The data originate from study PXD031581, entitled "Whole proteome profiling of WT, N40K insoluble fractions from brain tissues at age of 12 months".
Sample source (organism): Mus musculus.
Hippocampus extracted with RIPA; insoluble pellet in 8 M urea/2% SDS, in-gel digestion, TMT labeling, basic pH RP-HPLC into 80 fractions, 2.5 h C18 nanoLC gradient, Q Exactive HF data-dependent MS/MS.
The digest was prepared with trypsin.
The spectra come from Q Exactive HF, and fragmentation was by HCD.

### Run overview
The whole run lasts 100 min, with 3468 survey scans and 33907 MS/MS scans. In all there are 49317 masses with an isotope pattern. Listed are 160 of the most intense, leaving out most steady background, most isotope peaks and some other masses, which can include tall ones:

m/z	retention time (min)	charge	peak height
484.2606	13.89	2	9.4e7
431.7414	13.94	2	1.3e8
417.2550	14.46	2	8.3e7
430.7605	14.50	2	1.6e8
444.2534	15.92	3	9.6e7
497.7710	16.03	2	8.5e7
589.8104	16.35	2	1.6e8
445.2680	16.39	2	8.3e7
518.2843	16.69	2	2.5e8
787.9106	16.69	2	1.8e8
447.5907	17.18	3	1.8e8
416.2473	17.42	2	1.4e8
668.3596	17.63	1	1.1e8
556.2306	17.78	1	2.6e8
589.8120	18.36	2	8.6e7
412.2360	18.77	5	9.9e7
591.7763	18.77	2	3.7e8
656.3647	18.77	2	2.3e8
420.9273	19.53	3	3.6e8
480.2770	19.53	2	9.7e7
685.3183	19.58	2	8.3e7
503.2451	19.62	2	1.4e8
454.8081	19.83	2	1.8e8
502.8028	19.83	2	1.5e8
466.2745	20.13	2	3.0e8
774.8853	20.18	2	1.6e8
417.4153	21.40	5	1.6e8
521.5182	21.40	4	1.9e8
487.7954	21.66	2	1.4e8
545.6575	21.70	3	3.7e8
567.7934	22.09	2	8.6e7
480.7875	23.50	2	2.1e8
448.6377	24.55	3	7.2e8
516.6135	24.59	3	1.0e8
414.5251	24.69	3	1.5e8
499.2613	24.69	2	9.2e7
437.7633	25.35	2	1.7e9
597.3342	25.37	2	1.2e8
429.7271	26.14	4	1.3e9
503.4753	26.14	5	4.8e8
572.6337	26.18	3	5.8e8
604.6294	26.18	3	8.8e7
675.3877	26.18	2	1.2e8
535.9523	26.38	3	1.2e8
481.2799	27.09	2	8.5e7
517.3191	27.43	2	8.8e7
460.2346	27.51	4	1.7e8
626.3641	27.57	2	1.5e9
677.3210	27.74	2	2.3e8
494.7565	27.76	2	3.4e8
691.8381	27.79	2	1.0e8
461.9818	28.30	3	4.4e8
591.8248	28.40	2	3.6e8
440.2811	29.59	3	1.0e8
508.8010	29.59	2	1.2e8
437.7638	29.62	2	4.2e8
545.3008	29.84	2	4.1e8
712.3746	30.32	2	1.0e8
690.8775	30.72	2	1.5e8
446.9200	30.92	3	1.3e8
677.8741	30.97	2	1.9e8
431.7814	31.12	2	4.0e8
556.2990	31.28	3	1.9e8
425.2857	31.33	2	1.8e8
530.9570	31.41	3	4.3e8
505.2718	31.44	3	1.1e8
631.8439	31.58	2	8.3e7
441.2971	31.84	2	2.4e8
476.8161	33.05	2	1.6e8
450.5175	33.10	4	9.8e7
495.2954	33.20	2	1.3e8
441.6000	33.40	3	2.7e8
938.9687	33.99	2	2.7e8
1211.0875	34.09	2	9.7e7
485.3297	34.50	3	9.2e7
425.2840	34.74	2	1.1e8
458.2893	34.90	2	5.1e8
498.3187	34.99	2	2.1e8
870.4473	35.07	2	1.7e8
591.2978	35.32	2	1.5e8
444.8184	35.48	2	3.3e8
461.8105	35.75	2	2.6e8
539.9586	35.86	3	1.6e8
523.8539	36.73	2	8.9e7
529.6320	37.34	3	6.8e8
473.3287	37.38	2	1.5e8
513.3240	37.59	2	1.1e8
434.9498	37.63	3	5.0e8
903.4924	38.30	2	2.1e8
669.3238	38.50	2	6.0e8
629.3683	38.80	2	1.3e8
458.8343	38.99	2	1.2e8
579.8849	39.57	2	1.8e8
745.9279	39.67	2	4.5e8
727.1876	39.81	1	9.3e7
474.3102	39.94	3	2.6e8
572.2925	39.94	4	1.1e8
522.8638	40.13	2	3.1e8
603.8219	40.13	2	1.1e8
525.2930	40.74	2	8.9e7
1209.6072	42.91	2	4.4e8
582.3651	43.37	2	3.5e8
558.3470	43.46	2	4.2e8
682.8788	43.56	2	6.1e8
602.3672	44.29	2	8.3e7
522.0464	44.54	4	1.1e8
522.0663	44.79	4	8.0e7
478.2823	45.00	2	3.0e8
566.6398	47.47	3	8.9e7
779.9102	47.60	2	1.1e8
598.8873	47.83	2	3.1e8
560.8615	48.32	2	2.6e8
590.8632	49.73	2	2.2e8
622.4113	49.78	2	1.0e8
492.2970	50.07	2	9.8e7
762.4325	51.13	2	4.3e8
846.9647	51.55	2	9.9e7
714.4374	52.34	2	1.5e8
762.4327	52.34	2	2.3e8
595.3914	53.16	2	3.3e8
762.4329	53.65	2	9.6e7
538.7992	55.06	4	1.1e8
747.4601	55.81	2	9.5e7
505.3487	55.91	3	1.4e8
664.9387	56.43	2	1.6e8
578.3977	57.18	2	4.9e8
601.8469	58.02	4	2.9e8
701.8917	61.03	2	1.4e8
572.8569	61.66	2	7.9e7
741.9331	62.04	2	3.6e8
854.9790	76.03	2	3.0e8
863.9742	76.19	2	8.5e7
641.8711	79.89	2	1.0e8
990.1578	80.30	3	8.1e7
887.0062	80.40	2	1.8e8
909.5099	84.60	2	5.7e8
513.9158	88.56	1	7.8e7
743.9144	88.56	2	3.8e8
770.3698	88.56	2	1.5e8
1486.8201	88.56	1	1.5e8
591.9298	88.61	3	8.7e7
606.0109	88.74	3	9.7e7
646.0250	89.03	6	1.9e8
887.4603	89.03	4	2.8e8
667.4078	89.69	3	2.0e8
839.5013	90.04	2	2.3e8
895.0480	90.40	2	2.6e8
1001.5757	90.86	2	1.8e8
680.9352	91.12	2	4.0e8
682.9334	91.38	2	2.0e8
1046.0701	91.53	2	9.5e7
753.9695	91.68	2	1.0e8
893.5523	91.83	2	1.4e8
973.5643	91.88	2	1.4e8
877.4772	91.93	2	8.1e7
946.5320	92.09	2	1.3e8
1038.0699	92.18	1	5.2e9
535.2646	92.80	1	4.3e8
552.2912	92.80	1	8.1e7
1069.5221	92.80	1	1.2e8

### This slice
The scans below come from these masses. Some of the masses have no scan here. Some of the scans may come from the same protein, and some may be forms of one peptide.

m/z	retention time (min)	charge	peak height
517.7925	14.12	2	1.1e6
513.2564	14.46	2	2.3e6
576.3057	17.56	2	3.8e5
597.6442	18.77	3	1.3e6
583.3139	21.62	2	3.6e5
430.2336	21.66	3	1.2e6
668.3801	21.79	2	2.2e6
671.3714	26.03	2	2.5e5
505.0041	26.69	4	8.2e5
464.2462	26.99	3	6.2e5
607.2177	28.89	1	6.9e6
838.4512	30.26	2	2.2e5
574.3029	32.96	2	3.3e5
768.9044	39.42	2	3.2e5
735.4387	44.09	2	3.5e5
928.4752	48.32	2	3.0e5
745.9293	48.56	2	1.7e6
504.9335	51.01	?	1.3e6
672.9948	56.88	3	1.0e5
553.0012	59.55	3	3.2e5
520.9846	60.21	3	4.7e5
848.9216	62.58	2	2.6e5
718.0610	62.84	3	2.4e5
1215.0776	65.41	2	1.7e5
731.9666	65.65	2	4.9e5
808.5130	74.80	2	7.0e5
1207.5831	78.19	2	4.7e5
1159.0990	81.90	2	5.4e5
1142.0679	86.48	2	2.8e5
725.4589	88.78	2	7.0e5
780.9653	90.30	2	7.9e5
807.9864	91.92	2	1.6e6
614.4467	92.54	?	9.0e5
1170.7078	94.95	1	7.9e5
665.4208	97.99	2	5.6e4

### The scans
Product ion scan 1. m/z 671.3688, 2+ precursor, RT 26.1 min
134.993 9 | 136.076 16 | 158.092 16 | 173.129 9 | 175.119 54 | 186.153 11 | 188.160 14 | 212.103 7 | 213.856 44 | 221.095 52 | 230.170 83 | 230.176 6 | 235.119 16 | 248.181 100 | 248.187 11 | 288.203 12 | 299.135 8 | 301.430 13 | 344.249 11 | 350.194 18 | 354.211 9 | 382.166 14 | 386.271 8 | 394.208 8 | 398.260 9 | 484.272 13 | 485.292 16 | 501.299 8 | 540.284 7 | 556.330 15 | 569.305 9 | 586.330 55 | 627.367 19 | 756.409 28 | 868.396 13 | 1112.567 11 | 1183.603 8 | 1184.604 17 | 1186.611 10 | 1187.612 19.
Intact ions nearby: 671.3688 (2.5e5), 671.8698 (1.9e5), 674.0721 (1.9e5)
Fragment annotation:
mz,ion
175.119,y1 +R
288.203,y2 +L
586.330,y6
398.260,b2 +(+229.16)-PA
485.292,b3 +S
556.330,b4 +A
627.367,b5 +A
756.409,b6 +E
158.092,y1-NH3
569.305,y6-NH3
212.103,int(PGG)
299.135,int(PGGS)
230.170,tag ion
Best match: (+229.16)-PASAAEPGGSLR
Estimated probability: 0.99
Protein: Phospholipid transfer protein C2CD2L (C2cd2l, Q80X80)

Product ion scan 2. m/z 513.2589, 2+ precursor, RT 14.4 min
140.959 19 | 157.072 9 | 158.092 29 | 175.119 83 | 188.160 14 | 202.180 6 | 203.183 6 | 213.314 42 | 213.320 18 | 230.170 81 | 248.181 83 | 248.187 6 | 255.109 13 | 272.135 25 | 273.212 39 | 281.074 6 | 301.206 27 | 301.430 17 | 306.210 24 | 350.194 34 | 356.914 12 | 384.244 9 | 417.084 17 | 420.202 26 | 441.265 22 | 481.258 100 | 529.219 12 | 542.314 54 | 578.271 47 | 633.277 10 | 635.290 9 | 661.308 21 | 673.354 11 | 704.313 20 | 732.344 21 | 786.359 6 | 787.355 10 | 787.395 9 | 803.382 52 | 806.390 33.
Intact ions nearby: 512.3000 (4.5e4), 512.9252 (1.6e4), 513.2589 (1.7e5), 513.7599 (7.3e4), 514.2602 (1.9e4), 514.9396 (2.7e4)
Fragment annotation:
mz,ion
175.119,y1 +R
420.202,y3 +MN
578.271,y5 +GT
301.206,b1 +(+229.16)-A
158.092,y1-NH3
272.135,y2-NH3
661.308,y6-CH4SO
384.244,b2-CH4SO
441.265,b3-CH4SO
542.314,b4-CH4SO
673.354,b5-CH4SO
787.395,b6-CH4SO
273.212,a1
481.258,p-CH4SO^2
230.170,tag ion
Best match: (+229.16)-AM(+15.99)GTMNR
Estimated probability: 0.99
Protein: Charged multivesicular body protein 2a (Chmp2a, Q9DB34)

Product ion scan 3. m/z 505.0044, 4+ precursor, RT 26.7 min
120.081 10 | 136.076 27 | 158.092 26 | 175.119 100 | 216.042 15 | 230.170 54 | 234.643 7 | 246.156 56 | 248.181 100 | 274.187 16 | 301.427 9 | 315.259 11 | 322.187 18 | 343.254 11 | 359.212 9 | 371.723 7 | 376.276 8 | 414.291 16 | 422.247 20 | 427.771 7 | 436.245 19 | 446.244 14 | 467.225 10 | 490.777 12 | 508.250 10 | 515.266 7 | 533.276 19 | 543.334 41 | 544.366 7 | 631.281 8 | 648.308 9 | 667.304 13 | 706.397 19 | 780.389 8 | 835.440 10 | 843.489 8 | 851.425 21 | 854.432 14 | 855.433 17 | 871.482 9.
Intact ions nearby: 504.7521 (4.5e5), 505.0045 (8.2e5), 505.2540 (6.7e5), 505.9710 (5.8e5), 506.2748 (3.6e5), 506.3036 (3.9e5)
Fragment annotation:
mz,ion
175.119,y1 +R
322.187,y2 +F
508.250,y4 +GE
371.723,b4^2
871.482,b5 +E
436.245,b5^2
158.092,y1-NH3
843.489,a5
120.081,Imm-F
230.170,tag ion
Best match: (+229.16)-RLENEHLNNC(+57.02)GEFR
Estimated probability: 0.75
Protein: Solute carrier family 53 member 1 (Xpr1, Q9Z0U0), if the peptide is right

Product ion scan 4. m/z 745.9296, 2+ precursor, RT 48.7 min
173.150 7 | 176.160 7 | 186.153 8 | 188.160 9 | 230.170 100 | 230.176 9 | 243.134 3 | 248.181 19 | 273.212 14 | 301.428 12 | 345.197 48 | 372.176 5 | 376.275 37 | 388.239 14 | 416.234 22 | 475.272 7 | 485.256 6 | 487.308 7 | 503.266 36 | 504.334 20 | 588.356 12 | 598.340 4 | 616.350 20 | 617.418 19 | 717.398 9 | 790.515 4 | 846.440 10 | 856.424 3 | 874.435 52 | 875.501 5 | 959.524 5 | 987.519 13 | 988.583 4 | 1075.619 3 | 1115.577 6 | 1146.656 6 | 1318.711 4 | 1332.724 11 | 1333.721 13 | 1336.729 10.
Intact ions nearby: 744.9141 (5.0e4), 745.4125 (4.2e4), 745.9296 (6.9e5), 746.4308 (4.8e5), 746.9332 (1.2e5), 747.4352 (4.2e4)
Fragment annotation:
mz,ion
376.275,y1 +K(+229.16)
504.334,y2 +Q
617.418,y3 +L
875.501,y5 +EE
988.583,y6 +L
1075.619,y7 +S
1146.656,y8 +A
345.197,b1 +(+229.16)-D
416.234,b2 +A
503.266,b3 +S
616.350,b4 +L
874.435,b6 +EE
987.519,b7 +L
1115.577,b8 +Q
487.308,y2-NH3
485.256,b3-H2O
598.340,b4-H2O
856.424,b6-H2O
388.239,a2
475.272,a3
588.356,a4
846.440,a6
959.524,a7
243.134,int(LE)
372.176,int(LEE)
230.170,tag ion
Best match: (+229.16)-DASLEELQK(+229.16)
Estimated probability: 0.99
Protein: Stathmin-3 (Stmn3, O70166)

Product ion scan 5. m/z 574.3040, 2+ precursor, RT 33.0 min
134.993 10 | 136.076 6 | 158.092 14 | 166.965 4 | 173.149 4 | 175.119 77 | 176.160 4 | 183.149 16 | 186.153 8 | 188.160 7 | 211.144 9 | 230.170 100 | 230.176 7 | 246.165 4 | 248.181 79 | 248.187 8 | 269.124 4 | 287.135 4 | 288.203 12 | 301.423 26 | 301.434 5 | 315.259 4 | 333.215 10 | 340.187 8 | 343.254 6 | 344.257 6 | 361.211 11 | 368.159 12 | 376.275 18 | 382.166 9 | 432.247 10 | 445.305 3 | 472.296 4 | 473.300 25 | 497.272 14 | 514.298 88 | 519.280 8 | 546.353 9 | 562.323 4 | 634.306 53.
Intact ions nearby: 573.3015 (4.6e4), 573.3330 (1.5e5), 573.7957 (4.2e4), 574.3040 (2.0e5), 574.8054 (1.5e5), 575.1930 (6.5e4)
Fragment annotation:
mz,ion
175.119,y1 +R
514.298,y4 +PLE
361.211,b1 +(+229.16)-M
432.247,b2 +A
519.280,b3 +S
634.306,b4 +D
158.092,y1-NH3
287.135,y2-NH3
497.272,y4-NH3
333.215,a1
183.149,int(PL-CO)
211.144,int(PL)
340.187,int(PLE)
230.170,tag ion
Best match: (+229.16)-MASDPLER
Estimated probability: 0.98
Protein: PDZ domain-containing protein 2 (Pdzd2, E9Q1M1)

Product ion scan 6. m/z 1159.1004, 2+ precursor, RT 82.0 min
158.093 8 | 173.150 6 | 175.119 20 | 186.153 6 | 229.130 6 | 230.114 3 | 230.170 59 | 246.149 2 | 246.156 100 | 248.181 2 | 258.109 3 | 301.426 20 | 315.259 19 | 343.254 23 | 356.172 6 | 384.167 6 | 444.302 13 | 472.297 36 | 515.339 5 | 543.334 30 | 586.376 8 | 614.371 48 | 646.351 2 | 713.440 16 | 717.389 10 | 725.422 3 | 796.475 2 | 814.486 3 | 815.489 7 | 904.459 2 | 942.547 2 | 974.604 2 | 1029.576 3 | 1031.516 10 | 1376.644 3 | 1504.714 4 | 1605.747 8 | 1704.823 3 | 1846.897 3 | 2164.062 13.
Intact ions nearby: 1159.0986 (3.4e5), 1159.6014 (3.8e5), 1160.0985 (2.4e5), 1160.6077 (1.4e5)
Fragment annotation:
mz,ion
175.119,y1 +R
246.156,y2 +A
646.351,y6
717.389,y7 +A
1031.516,y10 +QGE
343.254,b1 +(+229.16)-L
472.297,b2 +E
543.334,b3 +A
614.371,b4 +A
713.440,b5 +V
814.486,b6 +T
942.547,b7 +Q
1029.576,b8 +S
158.093,y1-NH3
229.130,y2-NH3
796.475,b6-H2O
315.259,a1
444.302,a2
515.339,a3
586.376,a4
230.114,int(TQ)
258.109,int(EQ)
230.170,tag ion
Best match: (+229.16)-LEAAVTQSEQQGEAALTDAR
Estimated probability: 0.99
Protein: Keratin, type II cuticular 87 (Krt87, Q6IMF0) (or a close relative)

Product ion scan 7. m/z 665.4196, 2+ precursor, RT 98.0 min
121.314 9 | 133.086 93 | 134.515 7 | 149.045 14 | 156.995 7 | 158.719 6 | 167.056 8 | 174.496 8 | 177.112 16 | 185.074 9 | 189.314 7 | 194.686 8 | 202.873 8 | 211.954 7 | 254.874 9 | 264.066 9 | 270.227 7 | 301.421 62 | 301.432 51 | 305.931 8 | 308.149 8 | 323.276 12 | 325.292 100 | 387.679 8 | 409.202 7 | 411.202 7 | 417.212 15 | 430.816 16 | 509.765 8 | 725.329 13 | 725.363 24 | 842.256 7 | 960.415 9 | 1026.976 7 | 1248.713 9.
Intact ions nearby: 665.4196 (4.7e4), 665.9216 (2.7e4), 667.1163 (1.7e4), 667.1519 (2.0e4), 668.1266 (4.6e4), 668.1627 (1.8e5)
Fragment annotation: no ion series assigned
Best match: unidentified

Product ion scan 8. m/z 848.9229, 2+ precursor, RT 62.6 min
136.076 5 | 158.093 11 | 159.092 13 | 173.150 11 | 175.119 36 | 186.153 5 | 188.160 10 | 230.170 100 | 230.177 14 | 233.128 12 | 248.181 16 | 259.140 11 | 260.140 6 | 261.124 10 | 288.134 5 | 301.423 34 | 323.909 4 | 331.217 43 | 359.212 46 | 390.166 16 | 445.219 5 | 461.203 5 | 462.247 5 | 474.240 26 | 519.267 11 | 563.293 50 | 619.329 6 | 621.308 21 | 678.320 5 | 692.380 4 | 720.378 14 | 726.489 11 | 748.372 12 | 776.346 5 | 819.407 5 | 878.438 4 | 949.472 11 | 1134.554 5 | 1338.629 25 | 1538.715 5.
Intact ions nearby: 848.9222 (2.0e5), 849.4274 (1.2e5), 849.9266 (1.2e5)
Fragment annotation:
mz,ion
175.119,y1 +R
462.247,y3 +WT
563.293,y4 +T
678.320,y5 +D
878.438,y7 +SL
949.472,y8 +A
1338.629,y11 +PYE
359.212,b1 +(+229.16)-E
619.329,b3 +PY
748.372,b4 +E
819.407,b5 +A
1134.554,b8 +SLD
158.093,y1-NH3
259.140,y2-NH3
445.219,y3-NH3
331.217,a1
720.378,a4
233.128,int(PY-CO)
260.140,int(TW-CO)
261.124,int(PY)
288.134,int(TW)
390.166,int(PYE)
461.203,int(PYEA)
136.076,Imm-Y
159.092,Imm-W
230.170,tag ion
Best match: (+229.16)-EPYEASLDTWTR
Estimated probability: 0.99
Protein: Hormonally up-regulated neu tumor-associated kinase (Hunk, O88866)

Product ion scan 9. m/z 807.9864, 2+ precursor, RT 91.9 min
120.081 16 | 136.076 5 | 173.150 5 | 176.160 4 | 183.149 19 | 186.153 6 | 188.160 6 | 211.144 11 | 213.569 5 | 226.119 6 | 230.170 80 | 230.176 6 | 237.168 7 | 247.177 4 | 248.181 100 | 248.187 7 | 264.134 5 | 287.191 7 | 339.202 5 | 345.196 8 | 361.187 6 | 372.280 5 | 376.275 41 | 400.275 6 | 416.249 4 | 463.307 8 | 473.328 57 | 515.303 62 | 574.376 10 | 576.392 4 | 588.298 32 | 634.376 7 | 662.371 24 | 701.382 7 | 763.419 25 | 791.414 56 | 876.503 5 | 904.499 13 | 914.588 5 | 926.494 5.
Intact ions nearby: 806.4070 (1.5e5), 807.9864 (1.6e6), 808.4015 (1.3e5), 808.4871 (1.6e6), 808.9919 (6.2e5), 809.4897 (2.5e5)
Fragment annotation:
mz,ion
376.275,y1 +K(+229.16)
463.307,y2 +S
576.392,y3 +I
914.588,y6 +PQI
416.249,b1 +(+229.16)-W
588.298,b3 +GD
701.382,b4 +L
926.494,b6 +PQ
230.170,tag ion
Best match: (+229.16)-WGDLPQIISK(+229.16)
Estimated probability: 0.99
Protein: Nesprin-1 (Syne1, Q6ZWR6)

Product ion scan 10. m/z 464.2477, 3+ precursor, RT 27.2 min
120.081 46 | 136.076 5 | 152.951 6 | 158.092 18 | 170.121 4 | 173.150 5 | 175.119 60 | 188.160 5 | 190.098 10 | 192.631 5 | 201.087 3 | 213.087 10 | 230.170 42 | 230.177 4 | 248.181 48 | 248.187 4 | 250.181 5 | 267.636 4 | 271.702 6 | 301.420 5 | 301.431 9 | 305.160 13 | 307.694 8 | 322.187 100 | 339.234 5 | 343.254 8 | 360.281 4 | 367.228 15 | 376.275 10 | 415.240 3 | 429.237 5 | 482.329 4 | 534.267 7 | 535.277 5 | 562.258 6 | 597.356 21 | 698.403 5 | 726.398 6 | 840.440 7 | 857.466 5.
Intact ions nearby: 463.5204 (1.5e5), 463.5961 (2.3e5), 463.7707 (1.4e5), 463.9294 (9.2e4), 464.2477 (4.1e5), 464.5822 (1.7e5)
Fragment annotation:
mz,ion
175.119,y1 +R
322.187,y2 +F
534.267,y4 +PD
267.636,y4^2
343.254,b1 +(+229.16)-L
250.181,b2^2 +R
307.694,b3^2 +D
857.466,b5 +EN
429.237,b5^2
535.277,b7^2 +PD
158.092,y1-NH3
305.160,y2-NH3
482.329,b2-NH3
597.356,b3-NH3
726.398,b4-NH3
840.440,b5-NH3
213.087,int(PD)
120.081,Imm-F
230.170,tag ion
Best match: (+229.16)-LRDENPDFR
Estimated probability: 0.99
Protein: Fatty acyl-CoA reductase 1 (Far1, Q922J9)

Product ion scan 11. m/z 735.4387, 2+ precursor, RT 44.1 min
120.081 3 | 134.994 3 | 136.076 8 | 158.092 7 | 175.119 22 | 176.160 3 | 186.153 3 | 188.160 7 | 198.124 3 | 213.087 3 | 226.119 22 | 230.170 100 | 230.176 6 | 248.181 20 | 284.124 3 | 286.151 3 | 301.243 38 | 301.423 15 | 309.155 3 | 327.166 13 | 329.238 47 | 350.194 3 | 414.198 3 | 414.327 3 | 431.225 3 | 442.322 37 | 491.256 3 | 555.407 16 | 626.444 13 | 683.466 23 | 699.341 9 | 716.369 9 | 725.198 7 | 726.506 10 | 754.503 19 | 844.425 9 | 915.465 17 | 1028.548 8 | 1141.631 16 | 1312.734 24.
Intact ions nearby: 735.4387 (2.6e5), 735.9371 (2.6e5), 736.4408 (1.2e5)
Fragment annotation:
mz,ion
175.119,y1 +R
491.256,y4 +TSQ
716.369,y6 +PQ
844.425,y8 +GA
915.465,y9 +A
1028.548,y10 +L
1141.631,y11 +L
329.238,b1 +(+229.16)-V
442.322,b2 +L
555.407,b3 +L
626.444,b4 +A
683.466,b5 +G
754.503,b6 +A
158.092,y1-NH3
286.151,y2-NH3
699.341,y6-NH3
301.243,a1
414.327,a2
726.506,a6
198.124,int(PQ-CO)
226.119,int(PQ)
309.155,int(PQT-H2O)
327.166,int(PQT)
414.198,int(PQTS)
230.170,tag ion
Best match: (+229.16)-VLLAGAPQTSQR
Estimated probability: 0.99
Protein: Lysyl oxidase homolog 1 (Loxl1, P97873)

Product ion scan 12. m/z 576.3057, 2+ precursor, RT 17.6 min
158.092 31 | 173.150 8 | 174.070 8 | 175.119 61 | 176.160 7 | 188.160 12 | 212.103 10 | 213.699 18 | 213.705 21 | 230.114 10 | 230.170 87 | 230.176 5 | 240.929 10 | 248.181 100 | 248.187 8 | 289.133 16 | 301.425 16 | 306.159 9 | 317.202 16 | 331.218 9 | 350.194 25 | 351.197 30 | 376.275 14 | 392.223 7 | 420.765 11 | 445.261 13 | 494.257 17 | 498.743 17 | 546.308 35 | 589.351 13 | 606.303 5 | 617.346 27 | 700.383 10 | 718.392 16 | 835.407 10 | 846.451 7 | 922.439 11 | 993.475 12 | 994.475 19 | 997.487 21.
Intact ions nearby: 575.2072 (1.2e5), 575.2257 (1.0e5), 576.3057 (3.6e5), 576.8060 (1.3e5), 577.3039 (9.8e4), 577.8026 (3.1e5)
Fragment annotation:
mz,ion
175.119,y1 +R
306.159,y2 +M
606.303,y5 +ATQ
835.407,y8 +AGT
317.202,b1 +(+229.16)-S
445.261,b3 +AG
546.308,b4 +T
617.346,b5 +A
718.392,b6 +T
846.451,b7 +Q
158.092,y1-NH3
289.133,y2-NH3
700.383,b6-H2O
589.351,a5
212.103,int(AGT-H2O)
230.114,int(AGT)
230.170,tag ion
Best match: (+229.16)-SAGTATQMR
Estimated probability: 0.99
Protein: Bcl2-associated agonist of cell death (Bad, Q61337)

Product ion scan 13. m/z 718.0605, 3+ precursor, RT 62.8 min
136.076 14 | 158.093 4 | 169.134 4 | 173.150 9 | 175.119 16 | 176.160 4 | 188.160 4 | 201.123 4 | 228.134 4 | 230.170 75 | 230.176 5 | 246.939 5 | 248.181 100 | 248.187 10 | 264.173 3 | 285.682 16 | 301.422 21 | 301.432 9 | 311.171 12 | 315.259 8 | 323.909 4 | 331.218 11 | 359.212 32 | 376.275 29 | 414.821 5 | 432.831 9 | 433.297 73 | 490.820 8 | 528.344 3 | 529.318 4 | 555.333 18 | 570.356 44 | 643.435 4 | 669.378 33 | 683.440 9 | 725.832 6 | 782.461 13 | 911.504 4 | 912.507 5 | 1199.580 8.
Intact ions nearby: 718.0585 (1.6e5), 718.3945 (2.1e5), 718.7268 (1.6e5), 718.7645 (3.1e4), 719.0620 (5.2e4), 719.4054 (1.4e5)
Fragment annotation:
mz,ion
376.275,y1 +K(+229.16)
433.297,y2 +G
570.356,y3 +H
285.682,y3^2
683.440,y4 +I
359.212,b1 +(+229.16)-E
555.333,b3 +PV
669.378,b4 +N
782.461,b5 +L
911.504,b6 +E
331.218,a1
201.123,int(SL)
228.134,int(NL)
311.171,int(PVN)
230.170,tag ion
912.507,b6+i
Best match: (+229.16)-EPVNLEGDDASLIHGK(+229.16)
Estimated probability: 0.99
Protein: Sodium-dependent neutral amino acid transporter B(0)AT2 (Slc6a15, Q8BG16)

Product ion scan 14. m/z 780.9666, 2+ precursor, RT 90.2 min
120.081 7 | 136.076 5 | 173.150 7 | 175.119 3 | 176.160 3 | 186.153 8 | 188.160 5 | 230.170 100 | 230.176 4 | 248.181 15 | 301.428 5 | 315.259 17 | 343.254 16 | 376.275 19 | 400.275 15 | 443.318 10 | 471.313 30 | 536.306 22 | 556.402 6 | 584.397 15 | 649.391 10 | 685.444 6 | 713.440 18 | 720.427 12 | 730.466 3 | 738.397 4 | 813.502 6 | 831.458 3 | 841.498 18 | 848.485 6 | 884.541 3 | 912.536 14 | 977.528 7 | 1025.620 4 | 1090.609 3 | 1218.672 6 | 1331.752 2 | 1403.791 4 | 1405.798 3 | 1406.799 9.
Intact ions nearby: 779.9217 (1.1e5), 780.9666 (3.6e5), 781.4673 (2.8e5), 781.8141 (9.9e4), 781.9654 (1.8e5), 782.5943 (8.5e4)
Fragment annotation:
mz,ion
376.275,y1 +K(+229.16)
536.306,y2 +C(+57.02)
649.391,y3 +L
720.427,y4 +A
848.485,y5 +Q
977.528,y6 +E
1090.609,y7 +L
1218.672,y9 +GA
343.254,b1 +(+229.16)-L
400.275,b2 +G
471.313,b3 +A
584.397,b4 +L
713.440,b5 +E
841.498,b6 +Q
912.536,b7 +A
1025.620,b8 +L
831.458,y5-NH3
315.259,a1
443.318,a3
556.402,a4
685.444,a5
813.502,a6
884.541,a7
230.170,tag ion
Best match: (+229.16)-LGALEQALC(+57.02)K(+229.16)
Estimated probability: 0.99
Protein: Nesprin-1 (Syne1, Q6ZWR6)

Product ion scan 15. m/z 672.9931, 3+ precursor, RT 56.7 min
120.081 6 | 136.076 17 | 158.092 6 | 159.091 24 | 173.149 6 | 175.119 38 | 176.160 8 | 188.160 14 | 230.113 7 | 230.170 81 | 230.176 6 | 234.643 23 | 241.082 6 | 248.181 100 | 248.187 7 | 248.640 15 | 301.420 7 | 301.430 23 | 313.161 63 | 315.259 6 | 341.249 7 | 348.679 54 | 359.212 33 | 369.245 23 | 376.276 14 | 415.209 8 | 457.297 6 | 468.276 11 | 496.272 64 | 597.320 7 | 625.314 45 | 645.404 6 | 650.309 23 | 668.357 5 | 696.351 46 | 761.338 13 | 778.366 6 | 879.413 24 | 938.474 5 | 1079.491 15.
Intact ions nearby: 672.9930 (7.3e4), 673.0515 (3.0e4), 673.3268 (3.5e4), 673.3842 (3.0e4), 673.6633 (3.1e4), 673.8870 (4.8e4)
Fragment annotation:
mz,ion
175.119,y1 +R
650.309,y5
778.366,y6 +Q
879.413,y7 +T
1079.491,y9 +EA
359.212,b1 +(+229.16)-E
496.272,b2 +H
248.640,b2^2
625.314,b3 +E
313.161,b3^2
696.351,b4 +A
348.679,b4^2
938.474,b6 +LE
158.092,y1-NH3
415.209,y3-NH3
761.338,y6-NH3
468.276,a2
597.320,a3
668.357,a4
230.113,int(TQ)
159.091,Imm-W
230.170,tag ion
Best match: (+229.16)-EHEALEEATQSMWAR
Estimated probability: 0.99
Protein: Nesprin-1 (Syne1, Q6ZWR6)

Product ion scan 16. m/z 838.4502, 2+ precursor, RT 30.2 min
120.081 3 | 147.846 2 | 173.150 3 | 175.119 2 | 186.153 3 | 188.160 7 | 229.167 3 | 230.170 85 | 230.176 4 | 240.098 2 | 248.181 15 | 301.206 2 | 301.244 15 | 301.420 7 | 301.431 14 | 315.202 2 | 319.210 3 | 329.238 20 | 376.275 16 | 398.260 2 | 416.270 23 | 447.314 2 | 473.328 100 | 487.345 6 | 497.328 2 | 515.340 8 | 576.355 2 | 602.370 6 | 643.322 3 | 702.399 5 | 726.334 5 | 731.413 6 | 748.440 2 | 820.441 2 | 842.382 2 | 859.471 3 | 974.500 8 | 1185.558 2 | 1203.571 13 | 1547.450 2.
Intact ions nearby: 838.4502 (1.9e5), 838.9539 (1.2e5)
Fragment annotation:
mz,ion
376.275,y1 +K(+229.16)
473.328,y2 +P
702.399,y5 +GGD
329.238,b1 +(+229.16)-V
416.270,b2 +S
515.340,b3 +V
602.370,b4 +S
731.413,b5 +E
859.471,b6 +Q
974.500,b7 +D
1203.571,b10 +GGD
398.260,b2-H2O
497.328,b3-H2O
1185.558,b10-H2O
301.244,a1
487.345,a3
230.170,tag ion
Best match: (+229.16)-VSVSEQDGGDPK(+229.16)
Estimated probability: 0.99
Protein: SUN domain-containing ossification factor (Suco, Q8C341)

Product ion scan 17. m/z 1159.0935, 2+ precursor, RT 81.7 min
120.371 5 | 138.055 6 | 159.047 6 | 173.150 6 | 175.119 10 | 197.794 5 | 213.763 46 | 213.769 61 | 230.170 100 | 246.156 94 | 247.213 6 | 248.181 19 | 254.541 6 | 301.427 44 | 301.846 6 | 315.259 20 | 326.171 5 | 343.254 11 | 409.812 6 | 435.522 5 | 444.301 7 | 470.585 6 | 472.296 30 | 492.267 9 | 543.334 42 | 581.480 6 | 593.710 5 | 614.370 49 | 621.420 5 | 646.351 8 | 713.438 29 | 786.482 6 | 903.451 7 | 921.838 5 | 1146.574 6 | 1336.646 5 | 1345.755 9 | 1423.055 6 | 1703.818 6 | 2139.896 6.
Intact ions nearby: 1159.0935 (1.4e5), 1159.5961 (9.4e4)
Same precursor as scan 6 and at about the same time. Shared peaks include scan 6's b1, b2, b3, b4, b5, y1, y2 and y6.
Fragment annotation:
mz,ion
175.119,y1 +R
246.156,y2 +A
646.351,y6
903.451,y9 +GEA
1703.818,y16
343.254,b1 +(+229.16)-L
472.296,b2 +E
543.334,b3 +A
614.370,b4 +A
713.438,b5 +V
315.259,a1
444.301,a2
230.170,tag ion
Best match: (+229.16)-LEAAVTQSEQQGEAALTDAR
Estimated probability: 0.90
Protein: Keratin, type II cuticular 87 (Krt87, Q6IMF0) (or a close relative)

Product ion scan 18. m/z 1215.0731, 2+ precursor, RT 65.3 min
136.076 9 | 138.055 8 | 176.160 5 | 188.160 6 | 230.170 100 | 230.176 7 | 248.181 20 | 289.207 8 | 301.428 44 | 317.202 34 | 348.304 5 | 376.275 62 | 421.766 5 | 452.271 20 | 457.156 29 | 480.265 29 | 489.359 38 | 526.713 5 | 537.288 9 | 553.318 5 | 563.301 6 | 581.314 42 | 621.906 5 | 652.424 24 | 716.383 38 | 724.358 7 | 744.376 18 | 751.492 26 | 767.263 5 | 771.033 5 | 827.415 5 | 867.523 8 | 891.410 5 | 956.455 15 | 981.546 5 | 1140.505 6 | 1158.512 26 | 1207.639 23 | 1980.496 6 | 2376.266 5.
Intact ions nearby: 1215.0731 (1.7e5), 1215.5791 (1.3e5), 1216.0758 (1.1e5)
Fragment annotation:
mz,ion
376.275,y1 +K(+229.16)
489.359,y2 +L
652.424,y3 +Y
751.492,y4 +V
981.546,y6 +DD
1207.639,y8 +PE
317.202,b1 +(+229.16)-S
480.265,b2 +Y
581.314,b3 +T
744.376,b4 +Y
891.410,b5 +M(+15.99)
563.301,b3-H2O
827.415,b5-CH4SO
956.455,b6-CH4SO
1158.512,b8-CH4SO
289.207,a1
452.271,a2
553.318,a3
716.383,a4
457.156,int(DPED)
136.076,Imm-Y
230.170,tag ion
Best match: (+229.16)-SYTYM(+15.99)ESDPEDDVYLK(+229.16)
Estimated probability: 0.99
Protein: Large ribosomal subunit protein uL1m (Mrpl1, Q99N96)

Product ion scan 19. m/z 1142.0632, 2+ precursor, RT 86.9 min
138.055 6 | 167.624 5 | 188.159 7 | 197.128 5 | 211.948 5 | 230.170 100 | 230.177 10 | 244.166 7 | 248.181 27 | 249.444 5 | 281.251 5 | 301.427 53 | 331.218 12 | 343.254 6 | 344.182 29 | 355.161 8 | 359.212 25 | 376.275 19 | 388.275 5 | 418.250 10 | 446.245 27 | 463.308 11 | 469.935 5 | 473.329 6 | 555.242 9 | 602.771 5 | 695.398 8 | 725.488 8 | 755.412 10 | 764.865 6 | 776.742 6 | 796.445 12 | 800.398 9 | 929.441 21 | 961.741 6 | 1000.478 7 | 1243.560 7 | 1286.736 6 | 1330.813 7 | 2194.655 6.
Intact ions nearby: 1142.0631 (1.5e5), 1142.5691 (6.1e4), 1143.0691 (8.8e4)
Fragment annotation:
mz,ion
376.275,y1 +K(+229.16)
463.308,y2 +S
695.398,y4 +TM
796.445,y5 +T
359.212,b1 +(+229.16)-E
446.245,b2 +S
800.398,b5 +PQE
929.441,b6 +E
1000.478,b7 +A
1243.560,b9 +NE
331.218,a1
418.250,a2
355.161,int(PQE)
555.242,int(PQEEA)
230.170,tag ion
Best match: (+229.16)-ESPQEEANEMLTTMSK(+229.16)
Estimated probability: 0.99
Protein: Nesprin-1 (Syne1, Q6ZWR6)

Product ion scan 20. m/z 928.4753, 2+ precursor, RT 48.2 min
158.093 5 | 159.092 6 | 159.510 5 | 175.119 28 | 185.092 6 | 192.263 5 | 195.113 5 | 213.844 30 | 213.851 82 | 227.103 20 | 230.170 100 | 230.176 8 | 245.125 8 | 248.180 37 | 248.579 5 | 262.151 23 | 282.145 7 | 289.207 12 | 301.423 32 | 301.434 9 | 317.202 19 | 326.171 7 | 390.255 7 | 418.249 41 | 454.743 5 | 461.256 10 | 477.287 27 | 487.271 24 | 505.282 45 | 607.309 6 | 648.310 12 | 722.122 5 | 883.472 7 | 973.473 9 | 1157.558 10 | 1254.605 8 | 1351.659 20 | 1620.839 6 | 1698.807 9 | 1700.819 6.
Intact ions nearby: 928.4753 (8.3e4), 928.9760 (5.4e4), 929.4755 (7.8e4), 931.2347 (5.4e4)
Fragment annotation:
mz,ion
175.119,y1 +R
262.151,y2 +S
648.310,y5 +WAE
973.473,y8 +PEV
1157.558,y10 +PS
1254.605,y11 +P
1351.659,y12 +P
317.202,b1 +(+229.16)-S
418.249,b2 +T
505.282,b3 +S
883.472,b7
158.093,y1-NH3
245.125,y2-NH3
487.271,b3-H2O
289.207,a1
390.255,a2
477.287,a3
185.092,int(SP)
195.113,int(PP)
227.103,int(PE)
282.145,int(SPP)
326.171,int(PEV)
607.309,int(PPSPEV)
159.092,Imm-W
230.170,tag ion
Best match: (+229.16)-STSPPPSPEVWAESR
Estimated probability: 0.99
Protein: Dematin (Dmtn, Q9WV69)

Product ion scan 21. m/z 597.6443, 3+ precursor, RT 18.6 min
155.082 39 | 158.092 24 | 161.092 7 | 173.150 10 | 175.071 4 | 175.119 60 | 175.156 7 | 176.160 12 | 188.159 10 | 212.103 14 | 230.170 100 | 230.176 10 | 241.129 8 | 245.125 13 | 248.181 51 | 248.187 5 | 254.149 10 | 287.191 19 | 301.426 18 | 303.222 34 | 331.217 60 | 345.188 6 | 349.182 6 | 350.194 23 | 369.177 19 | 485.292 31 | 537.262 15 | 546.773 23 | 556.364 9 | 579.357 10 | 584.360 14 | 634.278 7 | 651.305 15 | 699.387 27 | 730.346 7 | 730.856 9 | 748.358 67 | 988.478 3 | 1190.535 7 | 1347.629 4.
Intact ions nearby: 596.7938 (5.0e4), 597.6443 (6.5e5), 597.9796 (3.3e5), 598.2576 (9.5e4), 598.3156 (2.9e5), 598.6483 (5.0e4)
Fragment annotation:
mz,ion
175.119,y1 +R
349.182,y3 +SS
537.262,y5 +ST
651.305,y6 +N
748.358,y7 +P
546.773,y10^2 +STR
730.856,y14^2
331.217,b1 +(+229.16)-T
485.292,b3 +PG
584.360,b4 +V
699.387,b5 +D
158.092,y1-NH3
245.125,y2-NH3
634.278,y6-NH3
730.346,y7-H2O
988.478,y9-NH3
1190.535,y11-NH3
303.222,a1
556.364,a4
155.082,int(PG)
175.071,int(SS)
212.103,int(PN)
254.149,int(PGV)
345.188,int(STR)
369.177,int(PGVD)
230.170,tag ion
Best match: (+229.16)-TPGVDSTRPNSTSSR
Estimated probability: 0.99
Protein: Autism susceptibility gene 2 protein homolog (Auts2, A0A087WPF7)

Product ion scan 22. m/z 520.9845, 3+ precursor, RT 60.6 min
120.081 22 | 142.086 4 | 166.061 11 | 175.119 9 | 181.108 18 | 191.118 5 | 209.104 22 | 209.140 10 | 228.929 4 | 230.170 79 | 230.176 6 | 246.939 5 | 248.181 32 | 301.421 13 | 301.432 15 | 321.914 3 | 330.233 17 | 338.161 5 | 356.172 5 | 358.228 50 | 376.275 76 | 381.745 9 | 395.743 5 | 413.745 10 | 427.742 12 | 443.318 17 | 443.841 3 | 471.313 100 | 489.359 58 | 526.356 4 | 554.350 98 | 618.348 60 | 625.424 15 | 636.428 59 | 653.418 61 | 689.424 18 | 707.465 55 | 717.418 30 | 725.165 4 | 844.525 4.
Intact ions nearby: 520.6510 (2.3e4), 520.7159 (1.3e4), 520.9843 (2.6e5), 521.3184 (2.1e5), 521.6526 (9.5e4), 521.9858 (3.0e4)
Fragment annotation:
mz,ion
376.275,y1 +K(+229.16)
489.359,y2 +I
636.428,y3 +F
707.465,y4 +A
844.525,y5 +H
358.228,b1 +(+229.16)-Q
471.313,b2 +L
618.348,b3 +M(+15.99)
717.418,b4 +V
427.742,b5^2 +H
554.350,b3-CH4SO
653.418,b4-CH4SO
330.233,a1
443.318,a2
689.424,a4
181.108,int(HA-CO)
209.104,int(HA)
356.172,int(HAF)
120.081,Imm-F
230.170,tag ion
Best match: (+229.16)-QLM(+15.99)VHAFIK(+229.16)
Estimated probability: 0.99
Protein: Dual specificity mitogen-activated protein kinase kinase 1 (Map2k1, P31938)

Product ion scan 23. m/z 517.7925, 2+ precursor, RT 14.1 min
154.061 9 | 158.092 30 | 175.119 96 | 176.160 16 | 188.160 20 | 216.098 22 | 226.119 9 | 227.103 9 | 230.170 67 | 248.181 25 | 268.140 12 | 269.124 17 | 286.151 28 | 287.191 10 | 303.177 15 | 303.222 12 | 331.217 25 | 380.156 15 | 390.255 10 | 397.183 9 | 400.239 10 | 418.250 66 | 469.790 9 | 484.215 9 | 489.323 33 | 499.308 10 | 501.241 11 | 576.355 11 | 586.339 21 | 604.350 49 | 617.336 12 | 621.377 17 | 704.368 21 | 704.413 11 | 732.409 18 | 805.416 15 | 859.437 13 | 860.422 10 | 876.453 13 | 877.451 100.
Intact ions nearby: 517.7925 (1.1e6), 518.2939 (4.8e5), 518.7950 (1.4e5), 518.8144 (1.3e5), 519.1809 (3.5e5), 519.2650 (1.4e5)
Fragment annotation:
mz,ion
175.119,y1 +R
303.177,y2 +Q
617.336,y5 +VSQ
704.368,y6 +S
331.217,b1 +(+229.16)-T
418.250,b2 +S
604.350,b4 +VS
732.409,b5 +Q
158.092,y1-NH3
286.151,y2-NH3
501.241,y4-NH3
400.239,b2-H2O
499.308,b3-H2O
586.339,b4-H2O
303.222,a1
390.255,a2
489.323,a3
576.355,a4
704.413,a5
216.098,int(SQ)
230.170,tag ion
Best match: (+229.16)-TSVSQQR
Estimated probability: 0.98
Protein: Lysyl oxidase homolog 1 (Loxl1, P97873)

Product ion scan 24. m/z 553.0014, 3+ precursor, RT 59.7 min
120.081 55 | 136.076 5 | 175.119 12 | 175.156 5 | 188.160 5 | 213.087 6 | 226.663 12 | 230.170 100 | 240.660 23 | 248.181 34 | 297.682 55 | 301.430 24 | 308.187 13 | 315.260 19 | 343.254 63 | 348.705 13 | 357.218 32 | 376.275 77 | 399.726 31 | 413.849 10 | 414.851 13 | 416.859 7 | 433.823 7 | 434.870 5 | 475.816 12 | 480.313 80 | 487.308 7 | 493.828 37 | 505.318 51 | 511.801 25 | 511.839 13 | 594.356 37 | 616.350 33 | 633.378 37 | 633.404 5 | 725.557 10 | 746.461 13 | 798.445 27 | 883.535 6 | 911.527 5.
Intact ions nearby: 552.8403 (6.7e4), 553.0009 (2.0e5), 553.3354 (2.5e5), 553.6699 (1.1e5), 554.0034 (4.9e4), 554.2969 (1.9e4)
Fragment annotation: no ion series assigned
Best match: not identified

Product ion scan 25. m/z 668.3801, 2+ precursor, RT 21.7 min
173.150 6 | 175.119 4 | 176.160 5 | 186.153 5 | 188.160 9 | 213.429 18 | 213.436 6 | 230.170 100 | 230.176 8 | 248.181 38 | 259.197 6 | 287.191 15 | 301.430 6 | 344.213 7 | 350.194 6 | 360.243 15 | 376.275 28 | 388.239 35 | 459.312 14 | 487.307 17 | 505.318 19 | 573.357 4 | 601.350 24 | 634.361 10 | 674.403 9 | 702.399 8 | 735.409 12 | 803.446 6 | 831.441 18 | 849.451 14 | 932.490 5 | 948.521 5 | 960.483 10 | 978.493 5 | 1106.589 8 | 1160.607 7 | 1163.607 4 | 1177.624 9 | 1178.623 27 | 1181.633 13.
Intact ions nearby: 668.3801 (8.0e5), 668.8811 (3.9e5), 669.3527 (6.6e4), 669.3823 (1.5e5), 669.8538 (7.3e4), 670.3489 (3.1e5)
Fragment annotation:
mz,ion
376.275,y1 +K(+229.16)
505.318,y2 +E
634.361,y3 +E
735.409,y4 +T
849.451,y5 +N
948.521,y6 +V
287.191,b1 +(+229.16)-G
388.239,b2 +T
487.307,b3 +V
601.350,b4 +N
702.399,b5 +T
831.441,b6 +E
960.483,b7 +E
259.197,a1
360.243,a2
459.312,a3
573.357,a4
674.403,a5
803.446,a6
932.490,a7
230.170,tag ion
Best match: (+229.16)-GTVNTEEK(+229.16)
Estimated probability: 0.99
Protein: RNA-binding protein 25 (Rbm25, B2RY56)

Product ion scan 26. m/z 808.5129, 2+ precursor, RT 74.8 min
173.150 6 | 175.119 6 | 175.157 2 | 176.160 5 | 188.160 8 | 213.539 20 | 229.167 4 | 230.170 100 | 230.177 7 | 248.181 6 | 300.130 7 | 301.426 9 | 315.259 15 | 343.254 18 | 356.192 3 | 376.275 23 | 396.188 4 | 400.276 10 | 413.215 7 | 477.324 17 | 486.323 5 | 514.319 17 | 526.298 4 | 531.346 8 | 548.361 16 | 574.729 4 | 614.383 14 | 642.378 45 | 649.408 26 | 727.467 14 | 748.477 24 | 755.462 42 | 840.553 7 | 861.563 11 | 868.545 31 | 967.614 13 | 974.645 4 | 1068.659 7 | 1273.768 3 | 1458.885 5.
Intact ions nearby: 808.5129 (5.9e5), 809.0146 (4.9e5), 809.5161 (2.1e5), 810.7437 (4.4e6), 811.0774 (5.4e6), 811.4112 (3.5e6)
Fragment annotation:
mz,ion
376.275,y1 +K(+229.16)
477.324,y2 +T
548.361,y3 +A
649.408,y4 +T
748.477,y5 +V
861.563,y6 +I
974.645,y7 +L
1273.768,y10 +GNQ
343.254,b1 +(+229.16)-L
400.276,b2 +G
514.319,b3 +N
642.378,b4 +Q
755.462,b5 +L
868.545,b6 +I
967.614,b7 +V
1068.659,b8 +T
315.259,a1
486.323,a3
614.383,a4
727.467,a5
840.553,a6
300.130,int(GNQ)
356.192,int(NQL)
413.215,int(GNQL)
230.170,tag ion
Best match: (+229.16)-LGNQLIVTATK(+229.16)
Estimated probability: 0.99
Protein: Family with sequence similarity 171, member A1 (Fam171a1, A2ATK9)

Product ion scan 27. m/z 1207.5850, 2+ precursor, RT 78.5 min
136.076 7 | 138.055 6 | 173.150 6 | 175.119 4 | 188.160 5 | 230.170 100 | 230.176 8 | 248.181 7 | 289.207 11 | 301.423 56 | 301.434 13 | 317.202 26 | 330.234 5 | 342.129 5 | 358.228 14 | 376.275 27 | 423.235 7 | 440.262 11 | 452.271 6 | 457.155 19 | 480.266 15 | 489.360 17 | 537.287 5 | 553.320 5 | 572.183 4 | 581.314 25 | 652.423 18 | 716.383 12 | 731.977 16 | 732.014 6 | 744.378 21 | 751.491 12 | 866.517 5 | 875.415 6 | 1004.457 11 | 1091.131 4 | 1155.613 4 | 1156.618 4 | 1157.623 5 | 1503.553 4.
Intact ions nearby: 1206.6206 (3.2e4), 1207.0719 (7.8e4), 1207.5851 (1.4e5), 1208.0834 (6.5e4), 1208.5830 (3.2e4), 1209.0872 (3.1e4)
Fragment annotation:
mz,ion
376.275,y1 +K(+229.16)
489.360,y2 +L
652.423,y3 +Y
751.491,y4 +V
866.517,y5 +D
317.202,b1 +(+229.16)-S
480.266,b2 +Y
581.314,b3 +T
744.378,b4 +Y
875.415,b5 +M
1004.457,b6 +E
289.207,a1
452.271,a2
553.320,a3
716.383,a4
342.129,int(DPE)
457.155,int(DPED)
136.076,Imm-Y
230.170,tag ion
Best match: (+229.16)-SYTYMESDPEDDVYLK(+229.16) via the M+1 peak
Estimated probability: 0.99
Protein: Large ribosomal subunit protein uL1m (Mrpl1, Q99N96)

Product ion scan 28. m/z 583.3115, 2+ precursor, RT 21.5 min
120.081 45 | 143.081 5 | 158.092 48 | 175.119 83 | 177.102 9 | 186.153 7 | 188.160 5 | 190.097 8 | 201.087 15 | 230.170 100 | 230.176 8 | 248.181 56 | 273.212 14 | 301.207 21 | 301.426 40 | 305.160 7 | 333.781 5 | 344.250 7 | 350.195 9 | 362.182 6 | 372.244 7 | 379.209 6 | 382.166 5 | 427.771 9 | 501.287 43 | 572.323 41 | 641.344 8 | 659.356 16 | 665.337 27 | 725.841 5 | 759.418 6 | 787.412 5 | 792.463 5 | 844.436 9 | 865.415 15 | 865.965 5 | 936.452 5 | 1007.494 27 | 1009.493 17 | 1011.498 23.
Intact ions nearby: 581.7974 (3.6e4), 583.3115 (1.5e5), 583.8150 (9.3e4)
Fragment annotation:
mz,ion
175.119,y1 +R
379.209,y3 +GF
665.337,y6 +ASQ
865.415,y8 +AE
301.207,b1 +(+229.16)-A
372.244,b2 +A
501.287,b3 +E
572.323,b4 +A
659.356,b5 +S
787.412,b6 +Q
844.436,b7 +G
158.092,y1-NH3
305.160,y2-NH3
362.182,y3-NH3
641.344,b5-H2O
273.212,a1
344.250,a2
759.418,a6
201.087,int(AE)
120.081,Imm-F
230.170,tag ion
Best match: (+229.16)-AAEASQGFR
Estimated probability: 0.99
Protein: E3 ubiquitin-protein ligase MARCHF7 (Marchf7, Q9WV66)

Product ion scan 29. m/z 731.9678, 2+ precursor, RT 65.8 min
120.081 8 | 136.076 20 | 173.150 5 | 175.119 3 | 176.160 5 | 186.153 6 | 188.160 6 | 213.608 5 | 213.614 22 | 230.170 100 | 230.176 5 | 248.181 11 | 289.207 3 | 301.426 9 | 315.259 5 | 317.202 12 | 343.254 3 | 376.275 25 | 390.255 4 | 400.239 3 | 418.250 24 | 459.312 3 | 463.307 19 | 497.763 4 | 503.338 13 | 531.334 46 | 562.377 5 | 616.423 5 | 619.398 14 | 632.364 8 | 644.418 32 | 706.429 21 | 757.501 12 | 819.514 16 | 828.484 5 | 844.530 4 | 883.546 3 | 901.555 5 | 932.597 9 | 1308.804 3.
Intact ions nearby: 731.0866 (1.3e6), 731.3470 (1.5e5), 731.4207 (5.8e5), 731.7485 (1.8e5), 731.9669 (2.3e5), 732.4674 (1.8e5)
Fragment annotation:
mz,ion
376.275,y1 +K(+229.16)
463.307,y2 +S
562.377,y3 +V
619.398,y4 +G
706.429,y5 +S
819.514,y6 +I
932.597,y7 +I
317.202,b1 +(+229.16)-S
418.250,b2 +T
531.334,b3 +L
644.418,b4 +I
757.501,b5 +I
844.530,b6 +S
901.555,b7 +G
400.239,b2-H2O
883.546,b7-H2O
289.207,a1
390.255,a2
503.338,a3
616.423,a4
230.170,tag ion
Best match: (+229.16)-STLIISGVSK(+229.16)
Estimated probability: 0.99
Protein: Phospholipid transfer protein C2CD2L (C2cd2l, Q80X80)

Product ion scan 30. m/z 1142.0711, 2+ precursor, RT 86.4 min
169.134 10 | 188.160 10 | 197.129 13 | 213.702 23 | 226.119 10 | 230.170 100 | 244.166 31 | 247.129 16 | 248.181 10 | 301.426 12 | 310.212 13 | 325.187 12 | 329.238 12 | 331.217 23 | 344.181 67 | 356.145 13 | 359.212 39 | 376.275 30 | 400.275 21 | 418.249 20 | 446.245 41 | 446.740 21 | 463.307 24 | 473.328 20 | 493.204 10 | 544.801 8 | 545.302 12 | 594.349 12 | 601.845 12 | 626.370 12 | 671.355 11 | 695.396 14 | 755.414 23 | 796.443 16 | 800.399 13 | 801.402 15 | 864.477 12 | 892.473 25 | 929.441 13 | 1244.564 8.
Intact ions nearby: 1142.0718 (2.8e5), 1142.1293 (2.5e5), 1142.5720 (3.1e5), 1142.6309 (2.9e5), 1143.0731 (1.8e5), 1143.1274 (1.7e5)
The same precursor as scan 19 and at about the same time. Recurring here: that scan's b1, b2, b5, b6, y1, y2, y4 and y5.
Fragment annotation:
mz,ion
376.275,y1 +K(+229.16)
463.307,y2 +S
594.349,y3 +M
695.396,y4 +T
796.443,y5 +T
359.212,b1 +(+229.16)-E
446.245,b2 +S
671.355,b4 +PQ
800.399,b5 +E
929.441,b6 +E
331.217,a1
418.249,a2
230.170,tag ion
Best match: (+229.16)-ESPQEEANEMLTTMSK(+229.16)
Estimated probability: 0.99
Protein: Nesprin-1 (Syne1, Q6ZWR6)

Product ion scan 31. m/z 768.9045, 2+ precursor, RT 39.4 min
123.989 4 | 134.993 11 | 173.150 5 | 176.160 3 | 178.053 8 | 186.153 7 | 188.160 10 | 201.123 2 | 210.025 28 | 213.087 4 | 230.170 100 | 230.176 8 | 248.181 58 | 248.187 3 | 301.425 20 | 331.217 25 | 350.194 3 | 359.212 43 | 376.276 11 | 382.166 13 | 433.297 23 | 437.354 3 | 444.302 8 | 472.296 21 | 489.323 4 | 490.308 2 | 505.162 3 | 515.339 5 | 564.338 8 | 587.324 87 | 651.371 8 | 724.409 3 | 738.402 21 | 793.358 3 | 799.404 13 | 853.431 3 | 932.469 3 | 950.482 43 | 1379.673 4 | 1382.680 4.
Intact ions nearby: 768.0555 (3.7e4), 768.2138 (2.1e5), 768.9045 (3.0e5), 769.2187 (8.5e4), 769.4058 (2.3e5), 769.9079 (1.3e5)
Fragment annotation:
mz,ion
376.276,y1 +K(+229.16)
433.297,y2 +G
564.338,y3 +M
651.371,y4 +S
738.402,y5 +S
853.431,y6 +D
950.482,y7 +P
359.212,b1 +(+229.16)-E
472.296,b2 +L
587.324,b3 +D
799.404,b5 +PD
932.469,y7-H2O
331.217,a1
444.302,a2
213.087,int(DP)
230.170,tag ion
Best match: (+229.16)-ELDPDSSMGK(+229.16)
Estimated probability: 0.99
Protein: SH3 domain-binding protein 1 (Sh3bp1, P55194)

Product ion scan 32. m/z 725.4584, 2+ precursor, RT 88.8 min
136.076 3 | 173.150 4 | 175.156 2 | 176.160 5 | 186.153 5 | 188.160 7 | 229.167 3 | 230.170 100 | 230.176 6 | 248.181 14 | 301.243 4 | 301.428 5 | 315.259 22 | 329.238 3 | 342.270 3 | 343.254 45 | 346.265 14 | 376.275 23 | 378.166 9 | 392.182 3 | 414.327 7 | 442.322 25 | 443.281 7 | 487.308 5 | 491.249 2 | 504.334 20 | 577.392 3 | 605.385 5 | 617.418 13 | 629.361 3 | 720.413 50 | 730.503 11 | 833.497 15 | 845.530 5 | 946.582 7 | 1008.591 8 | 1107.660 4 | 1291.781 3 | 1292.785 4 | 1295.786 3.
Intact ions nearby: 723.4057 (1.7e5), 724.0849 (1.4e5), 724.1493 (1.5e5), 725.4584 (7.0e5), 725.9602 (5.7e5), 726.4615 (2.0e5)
Fragment annotation:
mz,ion
376.275,y1 +K(+229.16)
504.334,y2 +Q
617.418,y3 +I
730.503,y4 +I
845.530,y5 +D
1008.591,y6 +Y
1107.660,y7 +V
343.254,b1 +(+229.16)-L
442.322,b2 +V
605.385,b3 +Y
720.413,b4 +D
833.497,b5 +I
946.582,b6 +I
487.308,y2-NH3
315.259,a1
414.327,a2
577.392,a3
378.166,int(VYD)
392.182,int(YDI)
491.249,int(VYDI)
136.076,Imm-Y
230.170,tag ion
Best match: (+229.16)-LVYDIIQK(+229.16)
Estimated probability: 0.99
Protein: Sodium-dependent neutral amino acid transporter B(0)AT2 (Slc6a15, Q8BG16)

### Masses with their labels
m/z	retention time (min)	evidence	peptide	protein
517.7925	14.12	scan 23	(+229.16)-TSVSQQR	Loxl1
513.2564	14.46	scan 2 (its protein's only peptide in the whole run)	(+229.16)-AM(+15.99)GTMNR	Chmp2a (rests on one peptide)
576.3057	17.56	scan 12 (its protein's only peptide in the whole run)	(+229.16)-SAGTATQMR	Bad (rests on one peptide)
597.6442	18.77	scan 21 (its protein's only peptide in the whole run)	(+229.16)-TPGVDSTRPNSTSSR	Auts2 (rests on one peptide)
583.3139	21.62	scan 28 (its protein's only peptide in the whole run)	(+229.16)-AAEASQGFR	Marchf7 (rests on one peptide)
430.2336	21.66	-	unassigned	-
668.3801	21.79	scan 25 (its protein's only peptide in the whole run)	(+229.16)-GTVNTEEK(+229.16)	Rbm25 (rests on one peptide)
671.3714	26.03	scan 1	(+229.16)-PASAAEPGGSLR	C2cd2l
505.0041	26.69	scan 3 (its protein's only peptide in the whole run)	(+229.16)-RLENEHLNNC(+57.02)GEFR (uncertain)	Xpr1, if the peptide is right (rests on one peptide)
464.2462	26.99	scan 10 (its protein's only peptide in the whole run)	(+229.16)-LRDENPDFR	Far1 (rests on one peptide)
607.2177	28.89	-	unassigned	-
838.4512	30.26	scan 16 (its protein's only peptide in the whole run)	(+229.16)-VSVSEQDGGDPK(+229.16)	Suco (rests on one peptide)
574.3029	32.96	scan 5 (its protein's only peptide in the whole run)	(+229.16)-MASDPLER	Pdzd2 (rests on one peptide)
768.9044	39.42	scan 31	(+229.16)-ELDPDSSMGK(+229.16)	Sh3bp1
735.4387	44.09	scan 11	(+229.16)-VLLAGAPQTSQR	Loxl1
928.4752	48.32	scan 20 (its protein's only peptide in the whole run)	(+229.16)-STSPPPSPEVWAESR	Dmtn (rests on one peptide)
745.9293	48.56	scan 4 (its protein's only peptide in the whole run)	(+229.16)-DASLEELQK(+229.16)	Stmn3 (rests on one peptide)
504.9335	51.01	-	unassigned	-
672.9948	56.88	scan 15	(+229.16)-EHEALEEATQSMWAR	Syne1
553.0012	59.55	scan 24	unassigned	-
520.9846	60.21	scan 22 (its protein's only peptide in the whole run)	(+229.16)-QLM(+15.99)VHAFIK(+229.16)	Map2k1 (rests on one peptide)
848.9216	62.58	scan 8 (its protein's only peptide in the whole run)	(+229.16)-EPYEASLDTWTR	Hunk (rests on one peptide)
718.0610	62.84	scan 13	(+229.16)-EPVNLEGDDASLIHGK(+229.16)	Slc6a15
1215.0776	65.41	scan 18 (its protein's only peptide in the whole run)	(+229.16)-SYTYM(+15.99)ESDPEDDVYLK(+229.16)	Mrpl1 (rests on one peptide)
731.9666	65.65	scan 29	(+229.16)-STLIISGVSK(+229.16)	C2cd2l
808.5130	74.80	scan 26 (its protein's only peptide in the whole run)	(+229.16)-LGNQLIVTATK(+229.16)	Fam171a1 (rests on one peptide)
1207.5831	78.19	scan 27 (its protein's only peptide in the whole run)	(+229.16)-SYTYMESDPEDDVYLK(+229.16) via the M+1 peak	Mrpl1 (rests on one peptide)
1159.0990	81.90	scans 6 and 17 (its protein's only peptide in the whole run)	(+229.16)-LEAAVTQSEQQGEAALTDAR	Krt87 (or a close relative) (rests on one peptide)
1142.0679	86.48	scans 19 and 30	(+229.16)-ESPQEEANEMLTTMSK(+229.16)	Syne1
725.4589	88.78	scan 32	(+229.16)-LVYDIIQK(+229.16)	Slc6a15
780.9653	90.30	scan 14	(+229.16)-LGALEQALC(+57.02)K(+229.16)	Syne1
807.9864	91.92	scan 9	(+229.16)-WGDLPQIISK(+229.16)	Syne1
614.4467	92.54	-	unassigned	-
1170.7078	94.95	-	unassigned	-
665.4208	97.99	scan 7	unassigned	-

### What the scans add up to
- Scans 1 and 29: 2 peptides of Phospholipid transfer protein C2CD2L (C2cd2l, Q80X80). These scans cover residues 50-61 and 532-541 of its 706 residues.
- Scans 9, 14, 15, 19 and 30: 4 peptides of Nesprin-1 (Syne1, Q6ZWR6). These scans cover residues 776-791, 1744-1753, 2623-2637 and 7336-7345 of its 8799 residues.
- Scans 11 and 23: 2 peptides of Lysyl oxidase homolog 1 (Loxl1, P97873). These scans cover residues 75-86 and 144-150 of its 607 residues.
- Scans 13 and 32: 2 peptides of Sodium-dependent neutral amino acid transporter B(0)AT2 (Slc6a15, Q8BG16). These scans cover residues 405-412 and 665-680 of its 729 residues.